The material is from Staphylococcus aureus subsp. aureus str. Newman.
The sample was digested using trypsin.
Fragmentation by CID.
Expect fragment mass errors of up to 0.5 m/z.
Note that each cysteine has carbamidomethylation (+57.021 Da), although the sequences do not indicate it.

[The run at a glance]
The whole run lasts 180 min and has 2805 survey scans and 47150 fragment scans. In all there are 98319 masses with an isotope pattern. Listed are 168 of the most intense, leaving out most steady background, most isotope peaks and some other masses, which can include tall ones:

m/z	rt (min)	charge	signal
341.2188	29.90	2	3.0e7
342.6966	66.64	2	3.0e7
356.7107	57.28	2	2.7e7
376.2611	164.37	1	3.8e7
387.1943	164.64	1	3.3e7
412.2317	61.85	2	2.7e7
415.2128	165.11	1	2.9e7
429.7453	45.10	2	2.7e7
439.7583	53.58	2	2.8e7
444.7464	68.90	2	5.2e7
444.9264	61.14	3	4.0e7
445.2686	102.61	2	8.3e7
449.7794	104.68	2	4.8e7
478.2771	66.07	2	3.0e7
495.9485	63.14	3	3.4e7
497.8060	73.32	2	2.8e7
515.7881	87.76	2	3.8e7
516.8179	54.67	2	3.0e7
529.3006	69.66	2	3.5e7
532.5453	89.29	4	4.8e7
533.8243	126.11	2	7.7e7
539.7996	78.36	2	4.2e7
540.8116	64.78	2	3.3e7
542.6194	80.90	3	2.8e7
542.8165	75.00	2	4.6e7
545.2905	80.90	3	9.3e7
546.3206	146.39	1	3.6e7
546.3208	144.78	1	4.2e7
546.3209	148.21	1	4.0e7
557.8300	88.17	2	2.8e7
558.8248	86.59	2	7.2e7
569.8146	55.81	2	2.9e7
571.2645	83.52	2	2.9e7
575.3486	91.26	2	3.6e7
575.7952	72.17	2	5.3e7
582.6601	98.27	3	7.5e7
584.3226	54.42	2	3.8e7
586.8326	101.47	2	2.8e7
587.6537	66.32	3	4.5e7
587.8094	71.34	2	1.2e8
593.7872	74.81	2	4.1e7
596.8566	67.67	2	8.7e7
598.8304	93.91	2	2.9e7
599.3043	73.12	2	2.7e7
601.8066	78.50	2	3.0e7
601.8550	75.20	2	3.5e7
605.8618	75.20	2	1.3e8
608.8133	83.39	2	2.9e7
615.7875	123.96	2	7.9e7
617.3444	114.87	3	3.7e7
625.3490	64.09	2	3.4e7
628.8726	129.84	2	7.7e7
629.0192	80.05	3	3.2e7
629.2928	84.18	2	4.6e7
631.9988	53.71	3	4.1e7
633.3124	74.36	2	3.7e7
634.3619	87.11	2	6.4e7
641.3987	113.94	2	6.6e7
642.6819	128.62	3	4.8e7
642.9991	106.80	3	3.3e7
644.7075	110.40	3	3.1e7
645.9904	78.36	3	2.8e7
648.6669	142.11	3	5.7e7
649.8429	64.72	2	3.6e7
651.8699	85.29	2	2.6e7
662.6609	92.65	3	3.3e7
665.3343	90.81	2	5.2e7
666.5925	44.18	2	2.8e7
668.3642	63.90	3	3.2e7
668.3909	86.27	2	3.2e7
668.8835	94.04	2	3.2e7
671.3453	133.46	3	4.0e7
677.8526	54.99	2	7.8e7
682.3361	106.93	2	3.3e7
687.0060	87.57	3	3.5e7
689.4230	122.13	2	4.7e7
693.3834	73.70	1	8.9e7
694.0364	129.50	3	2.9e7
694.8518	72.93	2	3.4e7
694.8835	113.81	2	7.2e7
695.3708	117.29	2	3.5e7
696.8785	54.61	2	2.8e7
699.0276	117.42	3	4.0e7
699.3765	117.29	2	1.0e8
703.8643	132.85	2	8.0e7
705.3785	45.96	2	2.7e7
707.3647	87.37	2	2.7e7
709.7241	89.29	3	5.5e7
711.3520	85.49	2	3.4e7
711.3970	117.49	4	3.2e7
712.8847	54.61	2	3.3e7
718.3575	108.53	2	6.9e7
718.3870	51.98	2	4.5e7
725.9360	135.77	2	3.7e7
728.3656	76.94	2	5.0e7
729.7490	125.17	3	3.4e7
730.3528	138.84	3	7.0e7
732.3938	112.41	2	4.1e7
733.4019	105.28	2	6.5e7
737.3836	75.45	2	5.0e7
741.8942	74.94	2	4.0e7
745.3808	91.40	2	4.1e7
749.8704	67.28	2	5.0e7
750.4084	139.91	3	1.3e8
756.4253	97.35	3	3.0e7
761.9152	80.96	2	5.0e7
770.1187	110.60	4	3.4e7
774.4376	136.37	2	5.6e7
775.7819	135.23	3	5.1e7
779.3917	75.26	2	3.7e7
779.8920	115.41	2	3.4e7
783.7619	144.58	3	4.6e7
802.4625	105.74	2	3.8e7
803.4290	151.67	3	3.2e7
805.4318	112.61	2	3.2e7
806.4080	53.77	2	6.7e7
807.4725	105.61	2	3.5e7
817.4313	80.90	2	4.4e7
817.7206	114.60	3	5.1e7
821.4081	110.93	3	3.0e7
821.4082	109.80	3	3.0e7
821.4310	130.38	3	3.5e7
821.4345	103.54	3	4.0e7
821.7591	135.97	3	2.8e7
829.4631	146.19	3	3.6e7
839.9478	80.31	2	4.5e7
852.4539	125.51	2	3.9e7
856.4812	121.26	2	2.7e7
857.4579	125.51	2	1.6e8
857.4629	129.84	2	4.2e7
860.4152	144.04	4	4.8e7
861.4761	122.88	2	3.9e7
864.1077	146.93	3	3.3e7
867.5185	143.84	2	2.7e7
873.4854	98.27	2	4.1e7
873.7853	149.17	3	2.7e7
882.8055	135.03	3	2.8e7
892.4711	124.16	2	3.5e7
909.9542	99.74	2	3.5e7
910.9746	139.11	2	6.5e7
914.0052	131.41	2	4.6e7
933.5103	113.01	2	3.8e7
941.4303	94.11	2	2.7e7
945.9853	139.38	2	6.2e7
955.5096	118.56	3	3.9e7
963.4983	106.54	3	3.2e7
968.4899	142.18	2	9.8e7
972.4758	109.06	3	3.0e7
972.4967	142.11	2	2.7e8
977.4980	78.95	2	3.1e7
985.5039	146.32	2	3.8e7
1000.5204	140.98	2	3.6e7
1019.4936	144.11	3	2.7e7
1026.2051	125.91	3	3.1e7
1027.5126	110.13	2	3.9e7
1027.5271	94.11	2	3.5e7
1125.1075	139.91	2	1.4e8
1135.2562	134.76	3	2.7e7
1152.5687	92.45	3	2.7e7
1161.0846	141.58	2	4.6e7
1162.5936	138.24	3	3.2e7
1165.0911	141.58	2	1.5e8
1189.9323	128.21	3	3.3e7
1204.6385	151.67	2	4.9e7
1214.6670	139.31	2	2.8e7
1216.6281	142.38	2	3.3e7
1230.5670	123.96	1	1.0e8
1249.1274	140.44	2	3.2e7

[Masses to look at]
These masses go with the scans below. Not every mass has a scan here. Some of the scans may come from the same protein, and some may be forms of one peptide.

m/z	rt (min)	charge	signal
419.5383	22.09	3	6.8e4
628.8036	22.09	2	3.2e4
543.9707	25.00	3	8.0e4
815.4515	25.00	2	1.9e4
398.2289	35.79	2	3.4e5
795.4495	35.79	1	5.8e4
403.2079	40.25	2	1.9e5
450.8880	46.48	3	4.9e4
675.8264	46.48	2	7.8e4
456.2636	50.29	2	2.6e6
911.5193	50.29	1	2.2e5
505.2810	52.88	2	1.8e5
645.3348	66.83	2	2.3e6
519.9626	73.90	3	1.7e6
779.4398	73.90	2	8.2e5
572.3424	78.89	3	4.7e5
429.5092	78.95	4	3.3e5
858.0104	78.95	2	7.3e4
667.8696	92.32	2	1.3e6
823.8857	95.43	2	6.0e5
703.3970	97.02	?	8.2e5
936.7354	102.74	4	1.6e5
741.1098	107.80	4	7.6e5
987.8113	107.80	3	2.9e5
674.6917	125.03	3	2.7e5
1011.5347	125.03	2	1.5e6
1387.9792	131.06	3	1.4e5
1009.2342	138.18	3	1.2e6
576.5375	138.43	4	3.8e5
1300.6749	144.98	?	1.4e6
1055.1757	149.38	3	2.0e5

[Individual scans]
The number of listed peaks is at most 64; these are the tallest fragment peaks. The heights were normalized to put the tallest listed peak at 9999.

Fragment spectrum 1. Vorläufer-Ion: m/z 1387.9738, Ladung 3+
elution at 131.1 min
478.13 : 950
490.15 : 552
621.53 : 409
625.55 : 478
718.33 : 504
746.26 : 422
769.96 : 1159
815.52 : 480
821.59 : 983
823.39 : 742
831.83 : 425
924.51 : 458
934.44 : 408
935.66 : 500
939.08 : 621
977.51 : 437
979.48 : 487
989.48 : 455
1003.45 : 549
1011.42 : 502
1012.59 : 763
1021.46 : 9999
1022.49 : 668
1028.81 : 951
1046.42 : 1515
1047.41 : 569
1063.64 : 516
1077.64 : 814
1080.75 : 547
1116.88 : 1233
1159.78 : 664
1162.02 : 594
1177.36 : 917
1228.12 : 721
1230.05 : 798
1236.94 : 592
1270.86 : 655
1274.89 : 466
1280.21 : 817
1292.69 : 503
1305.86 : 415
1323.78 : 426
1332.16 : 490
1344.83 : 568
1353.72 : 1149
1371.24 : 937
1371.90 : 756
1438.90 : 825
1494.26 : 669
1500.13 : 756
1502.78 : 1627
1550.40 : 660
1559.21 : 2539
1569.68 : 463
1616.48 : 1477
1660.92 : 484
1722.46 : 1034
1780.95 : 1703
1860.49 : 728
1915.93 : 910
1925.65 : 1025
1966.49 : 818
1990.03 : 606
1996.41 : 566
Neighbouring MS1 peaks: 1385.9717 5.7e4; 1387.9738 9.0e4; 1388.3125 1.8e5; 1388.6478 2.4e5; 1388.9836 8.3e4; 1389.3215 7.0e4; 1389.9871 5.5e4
Annotation:
ion	m/z
y17++	1021.46
y27++	1559.21
y15	1780.95
b9	1046.42
y30++	1722.46
y7	821.59
y12	1438.90
y18++ or y28+++	1077.64
y22-H2O++	1270.86
b9 13C	1047.41
y5	621.53
y8	934.44
Top hit: SNIECDTLILDNESTSDTIPYNEVFNDQISLEHEAK[Label:13C(6)15N(2)] [0.90]

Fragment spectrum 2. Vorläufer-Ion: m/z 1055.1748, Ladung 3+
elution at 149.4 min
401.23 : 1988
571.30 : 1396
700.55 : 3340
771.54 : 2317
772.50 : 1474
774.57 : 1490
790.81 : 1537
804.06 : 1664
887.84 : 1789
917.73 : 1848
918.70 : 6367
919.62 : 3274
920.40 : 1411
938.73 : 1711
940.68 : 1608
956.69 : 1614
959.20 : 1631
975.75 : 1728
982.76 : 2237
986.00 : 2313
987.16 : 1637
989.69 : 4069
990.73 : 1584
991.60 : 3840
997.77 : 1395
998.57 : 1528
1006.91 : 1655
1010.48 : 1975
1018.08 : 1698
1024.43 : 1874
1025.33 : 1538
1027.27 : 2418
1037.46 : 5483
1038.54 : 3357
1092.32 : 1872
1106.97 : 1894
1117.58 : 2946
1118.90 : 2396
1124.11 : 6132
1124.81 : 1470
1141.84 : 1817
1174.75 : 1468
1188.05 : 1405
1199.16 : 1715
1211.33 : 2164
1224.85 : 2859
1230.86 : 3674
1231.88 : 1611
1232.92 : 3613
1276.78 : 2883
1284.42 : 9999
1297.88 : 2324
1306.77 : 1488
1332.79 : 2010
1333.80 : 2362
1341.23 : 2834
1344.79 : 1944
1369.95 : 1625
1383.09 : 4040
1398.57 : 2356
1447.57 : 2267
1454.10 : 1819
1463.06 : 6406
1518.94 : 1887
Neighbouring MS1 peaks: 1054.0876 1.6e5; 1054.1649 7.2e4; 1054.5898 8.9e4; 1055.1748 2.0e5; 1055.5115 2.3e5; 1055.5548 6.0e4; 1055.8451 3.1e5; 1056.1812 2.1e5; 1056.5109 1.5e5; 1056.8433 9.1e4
Annotation:
ion	m/z
y8	918.70
y9	989.69
y11	1230.86
b22++	1232.92
y6	700.55
y8 13C	919.62
y10	1117.58
y7	771.54
y26+++	982.76
b24++	1332.79
y3	401.23
b12	1344.79
b18++	1024.43
b14++	804.06
y11 13C	1231.88
y9 13C	990.73
y7 13C	772.50
Top hit: MSAVTK[Label:13C(6)15N(2)]DDMDNQDFITLIQAFAEAVESR[Label:13C(6)15N(4)] [0.90]

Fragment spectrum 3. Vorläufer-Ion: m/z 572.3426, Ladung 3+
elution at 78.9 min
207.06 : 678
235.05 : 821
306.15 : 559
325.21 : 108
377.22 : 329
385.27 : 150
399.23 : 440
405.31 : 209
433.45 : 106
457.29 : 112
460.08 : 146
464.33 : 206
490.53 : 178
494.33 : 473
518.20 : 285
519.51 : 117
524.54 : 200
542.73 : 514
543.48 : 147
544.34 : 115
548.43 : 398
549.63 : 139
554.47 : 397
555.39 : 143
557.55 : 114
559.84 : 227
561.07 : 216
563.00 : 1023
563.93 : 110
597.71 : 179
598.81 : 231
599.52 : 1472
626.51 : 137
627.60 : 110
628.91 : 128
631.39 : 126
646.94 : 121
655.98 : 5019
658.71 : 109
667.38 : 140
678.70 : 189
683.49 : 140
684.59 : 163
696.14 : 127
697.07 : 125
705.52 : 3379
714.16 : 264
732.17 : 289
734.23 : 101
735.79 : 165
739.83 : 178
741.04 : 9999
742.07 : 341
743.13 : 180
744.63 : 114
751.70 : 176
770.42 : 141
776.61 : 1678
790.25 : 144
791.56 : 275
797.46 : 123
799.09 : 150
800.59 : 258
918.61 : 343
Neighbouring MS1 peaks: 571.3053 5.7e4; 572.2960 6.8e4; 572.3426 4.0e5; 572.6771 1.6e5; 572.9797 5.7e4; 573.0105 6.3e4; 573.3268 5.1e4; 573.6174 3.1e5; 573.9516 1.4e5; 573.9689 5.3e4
Annotation:
ion	m/z
y13++	741.04
y11++	655.98
y12++	705.52
y14++	776.61
y10++	599.52
b2	235.05
a2	207.06
y9++	542.73
b7++	399.23
y8	918.61
b5	518.20
b4	405.31
Top hit: YAAVLLR[Label:13C(6)15N(4)]PFLTHAPK[Label:13C(6)15N(2)] [0.99]

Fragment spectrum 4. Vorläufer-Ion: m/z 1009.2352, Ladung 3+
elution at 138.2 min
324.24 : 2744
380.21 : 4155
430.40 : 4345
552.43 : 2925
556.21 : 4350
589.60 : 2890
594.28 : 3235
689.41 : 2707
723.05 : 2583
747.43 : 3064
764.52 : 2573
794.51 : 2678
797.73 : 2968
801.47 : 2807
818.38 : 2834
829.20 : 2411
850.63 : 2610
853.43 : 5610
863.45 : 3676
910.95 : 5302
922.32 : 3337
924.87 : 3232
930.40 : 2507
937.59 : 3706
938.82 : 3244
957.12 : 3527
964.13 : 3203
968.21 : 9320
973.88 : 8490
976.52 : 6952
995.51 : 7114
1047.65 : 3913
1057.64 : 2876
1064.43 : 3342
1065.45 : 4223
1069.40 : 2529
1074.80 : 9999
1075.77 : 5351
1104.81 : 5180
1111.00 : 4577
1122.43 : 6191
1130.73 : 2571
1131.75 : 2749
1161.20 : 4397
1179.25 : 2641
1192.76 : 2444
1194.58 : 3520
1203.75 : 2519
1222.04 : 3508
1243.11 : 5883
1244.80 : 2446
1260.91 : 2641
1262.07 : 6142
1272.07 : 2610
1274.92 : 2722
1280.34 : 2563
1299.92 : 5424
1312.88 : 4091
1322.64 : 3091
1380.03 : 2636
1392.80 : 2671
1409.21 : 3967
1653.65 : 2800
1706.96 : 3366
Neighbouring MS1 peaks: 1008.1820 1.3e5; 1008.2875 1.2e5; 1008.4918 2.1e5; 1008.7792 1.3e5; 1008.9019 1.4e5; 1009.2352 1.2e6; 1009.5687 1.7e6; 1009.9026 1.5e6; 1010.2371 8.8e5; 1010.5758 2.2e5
Annotation:
ion	m/z
y11	1074.80
b19++	976.52
y11 13C	1075.77
y28+++	937.59
y11-NH3	1057.64
b16-NH3++ or b16-H2O++	818.38
y8-H2O	801.47
y13	1274.92
y7-NH3	689.41
y16++	794.51
b28++	1380.03
Top hit: SEGMILSAEK[Label:13C(6)15N(2)]DGVLTLVSLPSAIPNGAVIK[Label:13C(6)15N(2)] [0.60]

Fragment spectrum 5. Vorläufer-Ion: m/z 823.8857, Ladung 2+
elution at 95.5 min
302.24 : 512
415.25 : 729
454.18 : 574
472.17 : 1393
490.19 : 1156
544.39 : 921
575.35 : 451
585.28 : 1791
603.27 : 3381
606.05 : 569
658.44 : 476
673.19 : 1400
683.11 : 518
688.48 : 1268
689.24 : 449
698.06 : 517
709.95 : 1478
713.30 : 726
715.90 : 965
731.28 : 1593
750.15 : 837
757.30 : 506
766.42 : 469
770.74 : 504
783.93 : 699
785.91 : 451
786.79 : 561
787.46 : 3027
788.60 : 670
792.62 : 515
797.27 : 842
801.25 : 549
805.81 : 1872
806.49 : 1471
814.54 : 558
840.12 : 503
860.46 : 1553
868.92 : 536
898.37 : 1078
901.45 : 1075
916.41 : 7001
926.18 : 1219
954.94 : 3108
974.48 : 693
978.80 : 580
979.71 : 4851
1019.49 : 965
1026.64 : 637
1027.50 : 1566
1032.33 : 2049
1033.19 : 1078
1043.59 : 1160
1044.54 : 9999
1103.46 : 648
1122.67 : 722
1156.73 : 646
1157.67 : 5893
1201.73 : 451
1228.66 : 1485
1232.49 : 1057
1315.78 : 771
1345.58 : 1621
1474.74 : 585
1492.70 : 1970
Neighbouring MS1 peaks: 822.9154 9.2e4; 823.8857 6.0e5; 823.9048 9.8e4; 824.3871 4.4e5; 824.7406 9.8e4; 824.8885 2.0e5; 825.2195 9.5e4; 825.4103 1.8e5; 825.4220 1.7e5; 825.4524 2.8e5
Annotation:
ion	m/z
y8	1044.54
y7	916.41
y9	1157.67
b6	603.27
y6	787.46
b13	1492.70
b6-H2O	585.28
b12	1345.58
b7	731.28
y8-NH3	1027.50
b8	860.46
y10	1228.66
b5-H2O	472.17
b5	490.19
y7-H2O	898.37
b11	1232.49
y12++	715.90
y4	544.39
y11	1315.78
y3	415.25
b7-H2O	713.30
b9	974.48
y6 13C	788.60
b10	1103.46
y8-H2O	1026.64
b13-H2O	1474.74
y2	302.24
y11++	658.44
y13++	766.42
a6	575.35
Top hit: DTDSALQENEELFK[Label:13C(6)15N(2)] [0.99]

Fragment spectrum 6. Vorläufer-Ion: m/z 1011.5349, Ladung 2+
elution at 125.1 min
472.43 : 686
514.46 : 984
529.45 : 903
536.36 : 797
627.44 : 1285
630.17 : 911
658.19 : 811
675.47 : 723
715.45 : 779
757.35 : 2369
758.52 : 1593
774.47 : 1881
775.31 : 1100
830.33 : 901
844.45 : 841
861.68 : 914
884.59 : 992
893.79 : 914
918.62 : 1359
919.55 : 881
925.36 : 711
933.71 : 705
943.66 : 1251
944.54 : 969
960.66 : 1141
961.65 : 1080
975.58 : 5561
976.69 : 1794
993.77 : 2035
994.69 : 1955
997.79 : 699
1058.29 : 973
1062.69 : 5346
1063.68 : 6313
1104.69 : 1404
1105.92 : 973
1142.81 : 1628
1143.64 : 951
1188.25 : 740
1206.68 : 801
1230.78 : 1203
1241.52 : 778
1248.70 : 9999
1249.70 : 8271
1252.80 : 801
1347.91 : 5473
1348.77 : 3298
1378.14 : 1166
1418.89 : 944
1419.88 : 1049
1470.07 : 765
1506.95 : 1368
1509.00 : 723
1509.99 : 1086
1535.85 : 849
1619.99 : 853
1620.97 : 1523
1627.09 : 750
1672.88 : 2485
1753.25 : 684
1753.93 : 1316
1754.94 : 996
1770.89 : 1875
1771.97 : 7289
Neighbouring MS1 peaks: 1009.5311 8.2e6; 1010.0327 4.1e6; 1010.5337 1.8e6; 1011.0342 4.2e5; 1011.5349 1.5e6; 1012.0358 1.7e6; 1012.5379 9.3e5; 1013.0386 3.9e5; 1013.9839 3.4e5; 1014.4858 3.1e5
Annotation:
ion	m/z
y11	1248.70
y11 13C	1249.70
y9	975.58
y12	1347.91
y10	1062.69
y12 13C	1348.77
b8-NH3	757.35
b8 or y6	774.47
b17	1770.89
y9 13C	976.69
b11	1104.69
y8	918.62
b17-NH3	1753.93
y5	627.44
y11-H2O or b13-H2O	1230.78
b9	960.66
y13 13C	1419.88
b17-NH3 13C	1754.94
y4	514.46
y13	1418.89
y7	861.68
y8 13C	919.55
y15	1619.99
y7-NH3	844.45
b7	675.47
b15	1509.00
Top hit: FAALNSAVWSGGSFIYVPK[Label:13C(6)15N(2)] [0.99]

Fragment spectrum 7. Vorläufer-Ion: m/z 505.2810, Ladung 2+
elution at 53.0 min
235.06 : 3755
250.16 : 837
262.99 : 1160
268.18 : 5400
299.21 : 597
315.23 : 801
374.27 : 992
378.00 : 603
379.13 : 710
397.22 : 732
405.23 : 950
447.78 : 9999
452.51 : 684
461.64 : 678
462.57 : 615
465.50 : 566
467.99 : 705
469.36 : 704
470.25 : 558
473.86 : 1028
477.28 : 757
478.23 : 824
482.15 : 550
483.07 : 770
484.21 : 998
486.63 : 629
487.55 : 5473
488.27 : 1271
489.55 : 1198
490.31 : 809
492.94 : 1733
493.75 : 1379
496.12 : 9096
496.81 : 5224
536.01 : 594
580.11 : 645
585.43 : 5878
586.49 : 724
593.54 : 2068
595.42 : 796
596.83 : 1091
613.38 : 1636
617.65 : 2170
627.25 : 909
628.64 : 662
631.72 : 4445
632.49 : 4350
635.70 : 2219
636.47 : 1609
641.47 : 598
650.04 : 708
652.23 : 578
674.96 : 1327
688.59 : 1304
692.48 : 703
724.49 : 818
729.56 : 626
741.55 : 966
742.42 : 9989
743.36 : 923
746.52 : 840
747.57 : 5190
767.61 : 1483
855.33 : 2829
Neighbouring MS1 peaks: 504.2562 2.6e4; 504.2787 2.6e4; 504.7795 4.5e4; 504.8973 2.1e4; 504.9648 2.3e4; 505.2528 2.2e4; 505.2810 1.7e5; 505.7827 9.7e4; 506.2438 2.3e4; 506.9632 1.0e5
Annotation:
ion	m/z
y7++	447.78
b6	742.42
y2	268.18
y6	747.57
y5	632.49
a2	235.06
b7	855.33
b5	613.38
b2	262.99
y6++	374.27
b6 13C	743.36
y2-H2O	250.16
b6-H2O	724.49
b5-H2O	595.42
y3	397.22
y6-H2O	729.56
b3	378.00
Top hit: DFDK[Label:13C(6)15N(2)]VEIK[Label:13C(6)15N(2)] [0.99]

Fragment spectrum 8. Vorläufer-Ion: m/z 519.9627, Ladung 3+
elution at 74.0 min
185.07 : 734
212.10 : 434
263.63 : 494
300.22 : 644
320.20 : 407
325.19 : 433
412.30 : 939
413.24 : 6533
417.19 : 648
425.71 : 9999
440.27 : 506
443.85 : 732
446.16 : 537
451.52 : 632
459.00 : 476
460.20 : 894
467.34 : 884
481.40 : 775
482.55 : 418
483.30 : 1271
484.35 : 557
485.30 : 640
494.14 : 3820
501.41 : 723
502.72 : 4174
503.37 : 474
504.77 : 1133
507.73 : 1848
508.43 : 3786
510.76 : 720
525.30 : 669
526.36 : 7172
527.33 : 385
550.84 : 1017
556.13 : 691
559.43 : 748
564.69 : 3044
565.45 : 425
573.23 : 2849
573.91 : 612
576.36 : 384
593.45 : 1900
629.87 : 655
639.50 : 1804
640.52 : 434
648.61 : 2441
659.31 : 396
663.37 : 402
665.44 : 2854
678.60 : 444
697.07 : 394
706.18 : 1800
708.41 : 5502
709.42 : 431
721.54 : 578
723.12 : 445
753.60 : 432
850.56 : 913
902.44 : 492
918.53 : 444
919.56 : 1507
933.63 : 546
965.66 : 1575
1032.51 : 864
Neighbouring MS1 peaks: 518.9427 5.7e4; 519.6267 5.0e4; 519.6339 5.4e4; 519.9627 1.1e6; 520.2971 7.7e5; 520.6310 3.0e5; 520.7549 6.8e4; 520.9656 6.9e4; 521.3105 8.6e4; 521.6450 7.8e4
Annotation:
ion	m/z
y7++	425.71
y4	526.36
y3	413.24
b7	708.41
b11++ or y10-H2O++	573.23
b6	593.45
b10-H2O++	507.73
y5	639.50
y8	965.66
b9	919.56
y8++	483.30
y7	850.56
b9++	460.20
b10	1032.51
b12++	629.87
y2	300.22
b9-NH3	902.44
y5 13C	640.52
y6	753.60
b7 13C	709.42
y4 13C	527.33
b6-NH3	576.36
Top hit: SK[Label:13C(6)15N(2)]GNVVDPNILIDR[Label:13C(6)15N(4)] [0.99]

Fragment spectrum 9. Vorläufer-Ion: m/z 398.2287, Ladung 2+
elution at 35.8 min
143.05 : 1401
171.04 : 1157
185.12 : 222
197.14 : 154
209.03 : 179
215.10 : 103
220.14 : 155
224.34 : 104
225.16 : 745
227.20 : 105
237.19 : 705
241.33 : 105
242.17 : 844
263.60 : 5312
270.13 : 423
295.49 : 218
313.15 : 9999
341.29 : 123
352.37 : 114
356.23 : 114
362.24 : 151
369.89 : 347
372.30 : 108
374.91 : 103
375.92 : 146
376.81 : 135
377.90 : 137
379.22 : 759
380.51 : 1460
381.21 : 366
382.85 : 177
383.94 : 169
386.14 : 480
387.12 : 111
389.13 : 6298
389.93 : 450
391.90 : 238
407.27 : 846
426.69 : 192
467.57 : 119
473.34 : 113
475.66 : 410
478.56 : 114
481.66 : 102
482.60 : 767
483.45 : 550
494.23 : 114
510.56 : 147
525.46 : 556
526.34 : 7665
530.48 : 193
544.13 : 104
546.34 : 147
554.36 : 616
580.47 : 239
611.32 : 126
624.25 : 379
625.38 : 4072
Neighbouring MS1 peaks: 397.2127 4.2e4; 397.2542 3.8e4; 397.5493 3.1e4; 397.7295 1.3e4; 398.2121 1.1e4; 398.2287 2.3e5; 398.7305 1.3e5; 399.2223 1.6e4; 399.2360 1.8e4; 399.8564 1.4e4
Annotation:
ion	m/z
y5++	313.15
y4	526.34
y4++	263.60
y5	625.38
a2	143.05
b2	171.04
b4	407.27
y2 or a3	242.17
y2-NH3	225.16
b5	554.36
b3	270.13
y6++	369.89
y1	185.12
Top hit: GIVHFGR[Label:13C(6)15N(4)] [0.99]

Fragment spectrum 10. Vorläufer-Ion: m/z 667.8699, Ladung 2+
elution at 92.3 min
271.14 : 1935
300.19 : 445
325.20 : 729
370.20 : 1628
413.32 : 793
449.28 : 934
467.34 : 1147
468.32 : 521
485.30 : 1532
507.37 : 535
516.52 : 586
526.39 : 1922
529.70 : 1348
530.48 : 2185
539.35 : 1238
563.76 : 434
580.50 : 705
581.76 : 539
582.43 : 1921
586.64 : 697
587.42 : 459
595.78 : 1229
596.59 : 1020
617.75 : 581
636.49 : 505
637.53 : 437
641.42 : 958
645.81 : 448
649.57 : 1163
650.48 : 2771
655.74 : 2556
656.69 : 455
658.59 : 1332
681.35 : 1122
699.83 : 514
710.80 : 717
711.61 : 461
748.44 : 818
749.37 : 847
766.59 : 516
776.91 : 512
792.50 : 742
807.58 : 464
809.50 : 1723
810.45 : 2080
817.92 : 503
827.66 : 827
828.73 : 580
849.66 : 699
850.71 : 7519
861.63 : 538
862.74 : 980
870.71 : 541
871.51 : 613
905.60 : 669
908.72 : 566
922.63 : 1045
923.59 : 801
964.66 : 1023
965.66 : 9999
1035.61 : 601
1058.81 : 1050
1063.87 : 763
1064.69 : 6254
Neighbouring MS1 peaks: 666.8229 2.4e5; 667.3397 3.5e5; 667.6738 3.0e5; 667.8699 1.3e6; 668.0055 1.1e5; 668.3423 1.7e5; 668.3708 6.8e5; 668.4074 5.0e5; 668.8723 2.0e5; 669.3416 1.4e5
Relative to scan 8, this peptide measures about 223.14 Da lighter. Recurring here: that scan's y2, y3, y4, y7 and y8. Moved by the same mass: scan 8's b6 to 370.20 (b4 here), b7 to 485.30 (b5 here), b10 to 809.50 (b8 here).
Annotation:
ion	m/z
y8	965.66
y7	850.71
y9	1064.69
b3	271.14
y4	526.39
b6	582.43
b8	809.50
b4	370.20
b5	485.30
b5-H2O	467.34
b9	922.63
y3	413.32
b8-NH3	792.50
b9-NH3	905.60
b10	1035.61
y2	300.19
Top hit: GNVVDPNILIDR[Label:13C(6)15N(4)] [0.99]

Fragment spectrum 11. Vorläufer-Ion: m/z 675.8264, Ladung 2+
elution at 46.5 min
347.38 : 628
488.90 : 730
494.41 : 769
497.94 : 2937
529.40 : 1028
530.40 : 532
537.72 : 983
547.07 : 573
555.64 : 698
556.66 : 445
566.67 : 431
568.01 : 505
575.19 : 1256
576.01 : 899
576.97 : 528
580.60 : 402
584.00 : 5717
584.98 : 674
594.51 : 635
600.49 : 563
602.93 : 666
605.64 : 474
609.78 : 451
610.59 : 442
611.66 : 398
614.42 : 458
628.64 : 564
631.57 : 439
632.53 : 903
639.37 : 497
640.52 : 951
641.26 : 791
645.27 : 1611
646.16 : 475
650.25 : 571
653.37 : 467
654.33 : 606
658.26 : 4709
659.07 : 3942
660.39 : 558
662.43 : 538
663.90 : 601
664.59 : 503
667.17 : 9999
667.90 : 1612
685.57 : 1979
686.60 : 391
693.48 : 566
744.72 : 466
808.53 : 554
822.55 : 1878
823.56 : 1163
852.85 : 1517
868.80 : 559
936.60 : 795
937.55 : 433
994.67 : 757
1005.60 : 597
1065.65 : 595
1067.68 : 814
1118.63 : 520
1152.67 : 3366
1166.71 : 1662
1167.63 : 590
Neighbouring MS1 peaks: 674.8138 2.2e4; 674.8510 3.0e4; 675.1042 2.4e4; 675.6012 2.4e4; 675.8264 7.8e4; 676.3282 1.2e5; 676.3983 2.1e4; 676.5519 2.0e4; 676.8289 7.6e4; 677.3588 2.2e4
Annotation:
ion	m/z
precursor-H2O++	667.17
y11++ or b12++	584.00
y9++	497.94
y6	685.57
y7 or b9	822.55
y11 or b12	1166.71
y4 or b6	529.40
y12++	640.52
b11	1067.68
b10	936.60
y9	994.67
y5	628.64
y6 13C	686.60
Top hit: AIGDGDHGVNMVR[Label:13C(6)15N(4)] [0.99]

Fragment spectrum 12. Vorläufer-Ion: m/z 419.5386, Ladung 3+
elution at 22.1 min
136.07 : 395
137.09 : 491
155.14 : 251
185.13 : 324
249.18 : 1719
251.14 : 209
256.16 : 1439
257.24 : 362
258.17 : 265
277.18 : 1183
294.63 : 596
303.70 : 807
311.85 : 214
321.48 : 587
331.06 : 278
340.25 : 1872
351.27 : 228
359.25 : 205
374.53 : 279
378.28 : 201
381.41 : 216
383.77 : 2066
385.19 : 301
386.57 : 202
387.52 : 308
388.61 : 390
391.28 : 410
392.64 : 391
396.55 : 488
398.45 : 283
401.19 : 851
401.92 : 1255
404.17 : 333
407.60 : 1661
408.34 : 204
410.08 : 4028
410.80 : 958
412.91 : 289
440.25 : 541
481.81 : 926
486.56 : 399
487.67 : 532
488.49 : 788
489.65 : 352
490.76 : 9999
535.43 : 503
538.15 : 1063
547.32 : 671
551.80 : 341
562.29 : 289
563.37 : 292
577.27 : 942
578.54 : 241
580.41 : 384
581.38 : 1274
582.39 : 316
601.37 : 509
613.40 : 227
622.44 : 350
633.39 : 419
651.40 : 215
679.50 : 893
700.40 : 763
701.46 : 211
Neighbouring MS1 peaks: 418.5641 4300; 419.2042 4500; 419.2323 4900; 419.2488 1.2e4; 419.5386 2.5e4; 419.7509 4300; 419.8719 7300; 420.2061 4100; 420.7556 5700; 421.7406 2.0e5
Annotation:
ion	m/z
y9++	490.76
y3	340.25
a2	249.18
b2	277.18
y9-H2O++	481.81
y5++	303.70
y1	155.14
b6	651.40
b3	378.28
Top hit: YLTGTDEHGQK[Label:13C(6)15N(2)] [0.99]

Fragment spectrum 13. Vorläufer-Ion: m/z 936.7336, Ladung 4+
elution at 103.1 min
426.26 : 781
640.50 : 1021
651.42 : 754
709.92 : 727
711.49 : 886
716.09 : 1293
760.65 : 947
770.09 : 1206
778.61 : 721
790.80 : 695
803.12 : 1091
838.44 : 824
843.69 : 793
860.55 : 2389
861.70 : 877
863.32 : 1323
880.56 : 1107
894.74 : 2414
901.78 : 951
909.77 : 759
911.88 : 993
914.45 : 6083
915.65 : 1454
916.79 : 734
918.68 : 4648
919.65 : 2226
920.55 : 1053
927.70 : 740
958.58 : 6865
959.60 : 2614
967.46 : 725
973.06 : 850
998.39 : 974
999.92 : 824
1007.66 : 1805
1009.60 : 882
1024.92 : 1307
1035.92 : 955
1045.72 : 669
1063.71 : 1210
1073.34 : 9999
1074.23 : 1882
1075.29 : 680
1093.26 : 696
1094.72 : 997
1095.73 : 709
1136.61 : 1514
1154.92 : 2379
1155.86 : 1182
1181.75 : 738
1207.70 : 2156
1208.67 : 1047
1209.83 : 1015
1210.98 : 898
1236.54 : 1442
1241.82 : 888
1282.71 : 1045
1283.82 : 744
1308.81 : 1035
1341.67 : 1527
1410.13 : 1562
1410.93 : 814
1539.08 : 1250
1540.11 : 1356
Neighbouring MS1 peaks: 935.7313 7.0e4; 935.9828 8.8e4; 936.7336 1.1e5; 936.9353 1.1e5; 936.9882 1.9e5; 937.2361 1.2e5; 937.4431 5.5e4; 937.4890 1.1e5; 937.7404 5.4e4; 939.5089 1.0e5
Annotation:
ion	m/z
y21++	1073.34
y22++	1154.92
y25++	1341.67
y23++	1236.54
y20++	1024.92
y21+++	716.09
b9	1063.71
y6	640.50
y10	998.39
y7	711.49
b22+++	838.44
y28+++	999.92
b9-H2O	1045.72
Top hit: AK[Label:13C(6)15N(2)]ETFYITTPIYYPSGNLHIGHAYSTVAGDVIAR[Label:13C(6)15N(4)] [0.99]

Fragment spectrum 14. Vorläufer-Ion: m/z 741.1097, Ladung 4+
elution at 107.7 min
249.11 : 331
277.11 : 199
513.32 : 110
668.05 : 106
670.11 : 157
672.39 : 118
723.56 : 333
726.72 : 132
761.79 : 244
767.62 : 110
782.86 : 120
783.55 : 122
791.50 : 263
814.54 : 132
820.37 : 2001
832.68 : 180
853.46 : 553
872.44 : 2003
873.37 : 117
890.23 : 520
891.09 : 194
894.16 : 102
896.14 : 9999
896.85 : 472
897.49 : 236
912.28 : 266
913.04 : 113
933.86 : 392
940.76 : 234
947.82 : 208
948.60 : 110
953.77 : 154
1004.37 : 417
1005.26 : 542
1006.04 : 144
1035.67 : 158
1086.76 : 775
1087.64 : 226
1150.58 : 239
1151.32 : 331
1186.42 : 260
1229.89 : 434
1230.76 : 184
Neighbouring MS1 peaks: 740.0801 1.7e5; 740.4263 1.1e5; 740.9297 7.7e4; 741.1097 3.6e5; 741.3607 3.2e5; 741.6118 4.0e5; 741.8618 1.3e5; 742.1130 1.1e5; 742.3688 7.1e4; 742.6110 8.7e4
Annotation:
ion	m/z
y23+++	896.14
y22+++	872.44
y20+++	820.37
y17++	1086.76
y16++	1005.26
y14++	896.85
y20++	1229.89
a2	249.11
y6	791.50
y19++	1186.42
y18++	1150.58
y15++	940.76
Top hit: YLAGVSAQYESEVVYHNMEK[Label:13C(6)15N(2)]ELEEK[Label:13C(6)15N(2)] [0.99]

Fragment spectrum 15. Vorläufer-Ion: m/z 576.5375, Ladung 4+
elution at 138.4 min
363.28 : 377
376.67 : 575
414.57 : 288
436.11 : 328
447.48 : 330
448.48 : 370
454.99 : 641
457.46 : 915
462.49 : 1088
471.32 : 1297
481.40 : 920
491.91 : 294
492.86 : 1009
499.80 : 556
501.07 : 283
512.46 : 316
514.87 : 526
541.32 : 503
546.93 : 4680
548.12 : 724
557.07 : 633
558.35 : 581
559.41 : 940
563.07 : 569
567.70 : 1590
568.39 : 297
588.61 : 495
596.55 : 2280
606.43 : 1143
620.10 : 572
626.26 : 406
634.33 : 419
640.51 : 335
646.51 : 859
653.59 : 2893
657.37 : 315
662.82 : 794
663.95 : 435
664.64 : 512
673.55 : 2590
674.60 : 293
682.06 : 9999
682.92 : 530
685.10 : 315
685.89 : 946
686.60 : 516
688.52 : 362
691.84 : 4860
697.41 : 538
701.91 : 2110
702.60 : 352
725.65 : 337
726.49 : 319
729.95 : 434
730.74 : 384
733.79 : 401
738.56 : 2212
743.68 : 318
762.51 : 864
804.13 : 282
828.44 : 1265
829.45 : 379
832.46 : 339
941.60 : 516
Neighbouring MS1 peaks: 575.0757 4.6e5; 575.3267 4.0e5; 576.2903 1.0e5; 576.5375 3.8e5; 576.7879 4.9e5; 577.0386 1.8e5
Annotation:
ion	m/z
y12++	682.06
y18+++	691.84
y9++	546.93
y11++	653.59
y10++	596.55
y13++	738.56
b8++	471.32
b7	828.44
b11++	606.43
y13+++	492.86
y8++	481.40
b6	697.41
y4	541.32
b7 13C	829.45
y5	640.51
Top hit: DDSQK[Label:13C(6)15N(2)]DMLGNVMAHLVENIR[Label:13C(6)15N(4)] [0.99]

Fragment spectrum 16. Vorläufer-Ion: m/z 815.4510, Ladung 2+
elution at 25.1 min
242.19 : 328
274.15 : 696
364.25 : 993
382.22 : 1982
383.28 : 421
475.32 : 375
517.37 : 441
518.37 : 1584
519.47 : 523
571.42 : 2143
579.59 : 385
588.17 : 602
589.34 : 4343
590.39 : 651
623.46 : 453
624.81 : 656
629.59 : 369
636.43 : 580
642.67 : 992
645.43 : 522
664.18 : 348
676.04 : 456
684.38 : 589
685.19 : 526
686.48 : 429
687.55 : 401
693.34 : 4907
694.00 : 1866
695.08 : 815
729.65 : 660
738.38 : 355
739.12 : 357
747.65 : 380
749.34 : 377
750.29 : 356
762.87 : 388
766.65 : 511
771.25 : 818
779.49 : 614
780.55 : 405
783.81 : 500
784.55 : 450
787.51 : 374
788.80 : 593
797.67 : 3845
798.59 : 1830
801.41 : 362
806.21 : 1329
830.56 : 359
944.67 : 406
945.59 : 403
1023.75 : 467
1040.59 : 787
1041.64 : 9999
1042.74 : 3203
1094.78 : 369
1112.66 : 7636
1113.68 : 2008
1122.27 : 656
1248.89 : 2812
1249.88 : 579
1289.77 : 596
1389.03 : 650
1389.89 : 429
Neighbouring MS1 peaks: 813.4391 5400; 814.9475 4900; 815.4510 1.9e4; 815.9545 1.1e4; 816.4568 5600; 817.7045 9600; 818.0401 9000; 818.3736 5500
Annotation:
ion	m/z
y10	1041.64
y11	1112.66
y13++	693.34
b5	589.34
y10 13C	1042.74
y12	1248.89
b5-H2O	571.42
y11 13C	1113.68
b3	382.22
b4	518.37
b3-H2O	364.25
y6	642.67
b5 13C	590.39
b12	1289.77
y12 13C	1249.88
b4 13C	519.47
y10-H2O	1023.75
b6	686.48
b3 13C	383.28
y9	944.67
y11-H2O	1094.78
y8	830.56
y2	242.19
Top hit: MIHK[Label:13C(6)15N(2)]APNTSSTIVSK[Label:13C(6)15N(2)] [0.99]

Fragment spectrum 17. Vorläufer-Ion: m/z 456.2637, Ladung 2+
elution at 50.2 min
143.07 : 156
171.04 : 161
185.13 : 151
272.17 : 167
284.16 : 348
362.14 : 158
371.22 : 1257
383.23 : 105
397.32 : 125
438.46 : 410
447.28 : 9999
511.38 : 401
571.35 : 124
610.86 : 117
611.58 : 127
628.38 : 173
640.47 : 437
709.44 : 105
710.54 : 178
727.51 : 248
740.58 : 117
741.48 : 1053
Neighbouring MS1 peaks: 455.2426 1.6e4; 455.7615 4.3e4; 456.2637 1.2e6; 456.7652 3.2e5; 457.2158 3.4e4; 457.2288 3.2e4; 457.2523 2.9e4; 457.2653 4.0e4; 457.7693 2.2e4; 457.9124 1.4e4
Annotation:
ion	m/z
precursor-H2O++	447.28
y6++	371.22
y6	741.48
y5	640.47
y4	511.38
y2	284.16
b7	727.51
b6	628.38
y1	185.13
y3	397.32
b7-H2O	709.44
Top hit: GLTENIVR[Label:13C(6)15N(4)] [0.99]

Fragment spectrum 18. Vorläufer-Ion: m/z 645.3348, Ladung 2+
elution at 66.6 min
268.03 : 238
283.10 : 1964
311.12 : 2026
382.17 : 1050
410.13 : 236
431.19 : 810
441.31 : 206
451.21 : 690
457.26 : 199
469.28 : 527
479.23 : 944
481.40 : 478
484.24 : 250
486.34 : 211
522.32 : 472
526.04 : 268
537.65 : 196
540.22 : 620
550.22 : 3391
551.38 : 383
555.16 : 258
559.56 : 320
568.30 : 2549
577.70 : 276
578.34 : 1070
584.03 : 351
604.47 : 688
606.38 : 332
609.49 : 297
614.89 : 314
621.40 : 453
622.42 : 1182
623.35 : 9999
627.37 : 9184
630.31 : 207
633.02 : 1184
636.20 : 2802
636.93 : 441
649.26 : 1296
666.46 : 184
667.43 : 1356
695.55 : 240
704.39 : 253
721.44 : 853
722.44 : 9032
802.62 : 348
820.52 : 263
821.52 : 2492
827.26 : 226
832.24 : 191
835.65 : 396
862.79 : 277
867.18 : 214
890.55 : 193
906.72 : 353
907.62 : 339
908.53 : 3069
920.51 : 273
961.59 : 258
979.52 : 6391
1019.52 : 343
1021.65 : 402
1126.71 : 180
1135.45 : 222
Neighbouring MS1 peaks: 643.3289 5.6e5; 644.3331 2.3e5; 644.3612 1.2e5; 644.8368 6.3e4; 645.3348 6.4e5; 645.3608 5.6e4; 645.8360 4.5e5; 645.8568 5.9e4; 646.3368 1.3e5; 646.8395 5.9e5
Annotation:
ion	m/z
y6	623.35
y7	722.44
y10	979.52
b5-H2O	550.22
y9	908.53
precursor-H2O++	636.20
b5	568.30
y8	821.52
b2	311.12
a2	283.10
b6	667.43
b6-H2O	649.26
b3	382.17
b4-H2O	451.21
a5	540.22
b4	469.28
b10	1021.65
b5-H2O 13C	551.38
y6-NH3	606.38
y10-H2O	961.59
y7-H2O	704.39
b11	1135.45
a4	441.31
y9-H2O	890.55
Top hit: YFASVVPAADNK[Label:13C(6)15N(2)] [0.99]

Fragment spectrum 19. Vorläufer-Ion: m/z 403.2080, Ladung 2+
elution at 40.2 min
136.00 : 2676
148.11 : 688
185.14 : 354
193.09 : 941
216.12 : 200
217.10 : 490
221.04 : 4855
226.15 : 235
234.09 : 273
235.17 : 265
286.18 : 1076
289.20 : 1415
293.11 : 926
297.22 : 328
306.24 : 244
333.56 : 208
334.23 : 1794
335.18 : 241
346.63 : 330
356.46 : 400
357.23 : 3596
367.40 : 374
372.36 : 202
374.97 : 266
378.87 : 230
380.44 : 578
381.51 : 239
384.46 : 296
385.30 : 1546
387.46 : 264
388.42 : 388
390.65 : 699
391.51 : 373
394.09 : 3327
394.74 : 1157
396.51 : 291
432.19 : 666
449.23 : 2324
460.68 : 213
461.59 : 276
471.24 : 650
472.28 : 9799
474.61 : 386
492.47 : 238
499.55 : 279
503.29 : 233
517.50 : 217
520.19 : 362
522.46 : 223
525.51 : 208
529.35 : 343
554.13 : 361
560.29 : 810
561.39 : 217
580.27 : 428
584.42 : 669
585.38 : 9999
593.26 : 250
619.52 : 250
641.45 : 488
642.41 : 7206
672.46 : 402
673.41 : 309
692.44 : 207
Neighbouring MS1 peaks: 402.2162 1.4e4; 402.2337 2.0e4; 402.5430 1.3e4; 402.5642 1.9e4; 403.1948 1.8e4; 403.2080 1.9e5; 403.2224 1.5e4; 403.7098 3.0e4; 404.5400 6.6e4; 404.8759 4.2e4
Annotation:
ion	m/z
y5	585.38
y4	472.28
y6	642.41
b2	221.04
y3	357.23
precursor-H2O++	394.09
b4	449.23
b3	334.23
y2	286.18
a2	193.09
y5++	293.11
b5	520.19
y1	185.14
a3	306.24
Top hit: YGLDATR[Label:13C(6)15N(4)] [0.99]

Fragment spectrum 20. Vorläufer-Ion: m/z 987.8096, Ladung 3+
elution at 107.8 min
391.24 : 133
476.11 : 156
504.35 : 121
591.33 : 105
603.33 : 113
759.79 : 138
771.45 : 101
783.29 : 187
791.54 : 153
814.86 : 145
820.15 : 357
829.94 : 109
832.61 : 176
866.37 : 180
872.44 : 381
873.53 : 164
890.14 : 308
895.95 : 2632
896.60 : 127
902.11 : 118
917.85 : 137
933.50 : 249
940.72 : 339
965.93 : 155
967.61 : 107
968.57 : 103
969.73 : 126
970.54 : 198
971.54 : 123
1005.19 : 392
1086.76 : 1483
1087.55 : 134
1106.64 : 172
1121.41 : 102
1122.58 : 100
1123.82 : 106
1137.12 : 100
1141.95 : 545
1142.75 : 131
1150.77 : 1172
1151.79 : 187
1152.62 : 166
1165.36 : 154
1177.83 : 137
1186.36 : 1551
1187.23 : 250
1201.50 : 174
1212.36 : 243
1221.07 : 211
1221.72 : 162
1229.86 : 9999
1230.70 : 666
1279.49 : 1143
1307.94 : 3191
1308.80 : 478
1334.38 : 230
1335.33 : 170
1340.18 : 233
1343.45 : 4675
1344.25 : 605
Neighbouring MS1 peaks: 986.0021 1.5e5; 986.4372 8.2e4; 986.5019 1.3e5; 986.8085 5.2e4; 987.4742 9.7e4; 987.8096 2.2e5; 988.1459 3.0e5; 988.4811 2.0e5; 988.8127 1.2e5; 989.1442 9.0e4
Same neutral mass as scan 14, at another charge and at about the same time. Recurring here: scan 14's y16++, y17++, y18++, y19++, y20++, y20+++, y22+++ and y23+++.
Annotation:
ion	m/z
y20++	1229.86
y23++	1343.45
y22++	1307.94
y23+++	895.95
y19++	1186.36
y17++	1086.76
y18++	1150.77
y21++	1279.49
y16++	1005.19
y22+++	872.44
y20+++	820.15
y15++	940.72
y24+++	933.50
Top hit: YLAGVSAQYESEVVYHNMEK[Label:13C(6)15N(2)]ELEEK[Label:13C(6)15N(2)] [0.99]

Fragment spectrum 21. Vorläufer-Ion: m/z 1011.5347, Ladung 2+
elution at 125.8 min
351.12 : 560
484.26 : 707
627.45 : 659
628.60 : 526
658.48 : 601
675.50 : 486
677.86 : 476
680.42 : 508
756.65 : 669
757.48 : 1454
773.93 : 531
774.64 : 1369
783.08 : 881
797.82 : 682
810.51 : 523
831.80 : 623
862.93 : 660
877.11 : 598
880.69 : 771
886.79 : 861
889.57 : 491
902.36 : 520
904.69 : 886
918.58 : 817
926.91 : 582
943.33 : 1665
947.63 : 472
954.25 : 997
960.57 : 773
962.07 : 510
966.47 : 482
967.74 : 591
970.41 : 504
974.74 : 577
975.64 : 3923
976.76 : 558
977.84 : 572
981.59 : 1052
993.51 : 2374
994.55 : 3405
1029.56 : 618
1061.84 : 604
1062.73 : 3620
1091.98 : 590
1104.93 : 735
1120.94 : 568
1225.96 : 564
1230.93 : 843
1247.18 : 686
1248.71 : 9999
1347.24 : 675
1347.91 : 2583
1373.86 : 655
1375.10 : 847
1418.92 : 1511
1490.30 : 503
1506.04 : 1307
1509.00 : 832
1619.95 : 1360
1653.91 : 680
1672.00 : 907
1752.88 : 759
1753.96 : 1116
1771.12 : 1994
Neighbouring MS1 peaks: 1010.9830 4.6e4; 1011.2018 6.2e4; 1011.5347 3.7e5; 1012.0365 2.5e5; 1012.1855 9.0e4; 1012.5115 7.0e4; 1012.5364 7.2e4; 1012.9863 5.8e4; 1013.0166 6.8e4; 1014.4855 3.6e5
Same precursor as scan 6. Shared peaks include scan 6's b17, y5, y8, y9, y10, y12, y13 and y15.
Annotation:
ion	m/z
y11 or b13	1248.71
y9	975.64
y10	1062.73
y12	1347.91
b17	1771.12
y13	1418.92
b8-NH3	757.48
y6 or b8	774.64
y15	1619.95
y14	1506.04
b17-NH3	1753.96
b16	1672.00
b13-H2O or y11-H2O	1230.93
b15	1509.00
y8	918.58
b9	960.57
b17-H2O	1752.88
b11	1104.93
b16-H2O	1653.91
y5	627.45
b10-H2O	1029.56
b7-NH3	658.48
y9 13C	976.76
y15++	810.51
b7	675.50
Top hit: FAALNSAVWSGGSFIYVPK[Label:13C(6)15N(2)] [0.99]

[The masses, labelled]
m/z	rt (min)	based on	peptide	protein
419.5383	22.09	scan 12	YLTGTDEHGQK[Label:13C(6)15N(2)]	metG
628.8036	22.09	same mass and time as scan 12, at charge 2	YLTGTDEHGQK[Label:13C(6)15N(2)]	metG
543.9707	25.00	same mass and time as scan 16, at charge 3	MIHK[Label:13C(6)15N(2)]APNTSSTIVSK[Label:13C(6)15N(2)]	SAV0846
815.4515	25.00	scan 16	MIHK[Label:13C(6)15N(2)]APNTSSTIVSK[Label:13C(6)15N(2)]	SAV0846
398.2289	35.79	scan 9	GIVHFGR[Label:13C(6)15N(4)]	SAV0846
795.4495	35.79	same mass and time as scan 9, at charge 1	GIVHFGR[Label:13C(6)15N(4)]	SAV0846
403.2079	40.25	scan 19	YGLDATR[Label:13C(6)15N(4)]	metG
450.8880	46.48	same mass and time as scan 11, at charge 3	AIGDGDHGVNMVR[Label:13C(6)15N(4)]	phosphoenolpyruvate--glycerone phosphotransferase (A0A0H3K7C9)
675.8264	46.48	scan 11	AIGDGDHGVNMVR[Label:13C(6)15N(4)]	phosphoenolpyruvate--glycerone phosphotransferase (A0A0H3K7C9)
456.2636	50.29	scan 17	GLTENIVR[Label:13C(6)15N(4)]	SAV0846
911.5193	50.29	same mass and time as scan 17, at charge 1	GLTENIVR[Label:13C(6)15N(4)]	SAV0846
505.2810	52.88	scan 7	DFDK[Label:13C(6)15N(2)]VEIK[Label:13C(6)15N(2)]	metG
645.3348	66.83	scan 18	YFASVVPAADNK[Label:13C(6)15N(2)]	SAV0846
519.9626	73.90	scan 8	SK[Label:13C(6)15N(2)]GNVVDPNILIDR[Label:13C(6)15N(4)]	metG
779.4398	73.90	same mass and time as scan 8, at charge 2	SK[Label:13C(6)15N(2)]GNVVDPNILIDR[Label:13C(6)15N(4)]	metG
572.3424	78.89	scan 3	YAAVLLR[Label:13C(6)15N(4)]PFLTHAPK[Label:13C(6)15N(2)]	metG
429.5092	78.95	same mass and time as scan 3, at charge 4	YAAVLLR[Label:13C(6)15N(4)]PFLTHAPK[Label:13C(6)15N(2)]	metG
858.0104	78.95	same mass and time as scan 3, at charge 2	YAAVLLR[Label:13C(6)15N(4)]PFLTHAPK[Label:13C(6)15N(2)]	metG
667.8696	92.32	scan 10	GNVVDPNILIDR[Label:13C(6)15N(4)]	metG
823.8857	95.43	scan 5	DTDSALQENEELFK[Label:13C(6)15N(2)]	SAV0846
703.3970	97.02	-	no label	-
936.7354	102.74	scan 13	AK[Label:13C(6)15N(2)]ETFYITTPIYYPSGNLHIGHAYSTVAGDVIAR[Label:13C(6)15N(4)]	metG
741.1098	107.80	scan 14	YLAGVSAQYESEVVYHNMEK[Label:13C(6)15N(2)]ELEEK[Label:13C(6)15N(2)]	SAV0846
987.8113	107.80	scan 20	YLAGVSAQYESEVVYHNMEK[Label:13C(6)15N(2)]ELEEK[Label:13C(6)15N(2)]	SAV0846
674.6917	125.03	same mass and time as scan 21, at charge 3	FAALNSAVWSGGSFIYVPK[Label:13C(6)15N(2)]	SAV0846
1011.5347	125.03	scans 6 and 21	FAALNSAVWSGGSFIYVPK[Label:13C(6)15N(2)]	SAV0846
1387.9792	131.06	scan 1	SNIECDTLILDNESTSDTIPYNEVFNDQISLEHEAK[Label:13C(6)15N(2)]	SAV0846
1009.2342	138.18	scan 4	SEGMILSAEK[Label:13C(6)15N(2)]DGVLTLVSLPSAIPNGAVIK[Label:13C(6)15N(2)] (uncertain)	metG, if the peptide is right
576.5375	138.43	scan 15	DDSQK[Label:13C(6)15N(2)]DMLGNVMAHLVENIR[Label:13C(6)15N(4)]	metG
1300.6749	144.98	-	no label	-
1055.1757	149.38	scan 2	MSAVTK[Label:13C(6)15N(2)]DDMDNQDFITLIQAFAEAVESR[Label:13C(6)15N(4)]	phosphoenolpyruvate--glycerone phosphotransferase (A0A0H3K7C9)

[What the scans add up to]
- Scans 1, 5, 6, 9, 14, 16, 17, 18, 20 and 21: 8 peptides of Iron-sulfur cluster assembly SufBD family protein SAV0846 (SAV0846, Q99VF9). These scans cover residues 28-35, 115-139, 145-158, 160-190, 331-345, 358-364 and 371-406 of its 465 residues.
- Scans 2 and 11: 2 peptides of phosphoenolpyruvate--glycerone phosphotransferase (NWMN_0620, A0A0H3K7C9). These scans cover residues 30-42 and 86-113 of its 194 residues.
- Scans 3, 7, 8, 10, 12, 13, 15 and 19: 8 peptides of Methionine--tRNA ligase (metG, P67578). These scans cover residues 2-35, 46-56, 312-332, 446-480 and 557-564 of its 657 residues. Scan 4 may belong here too.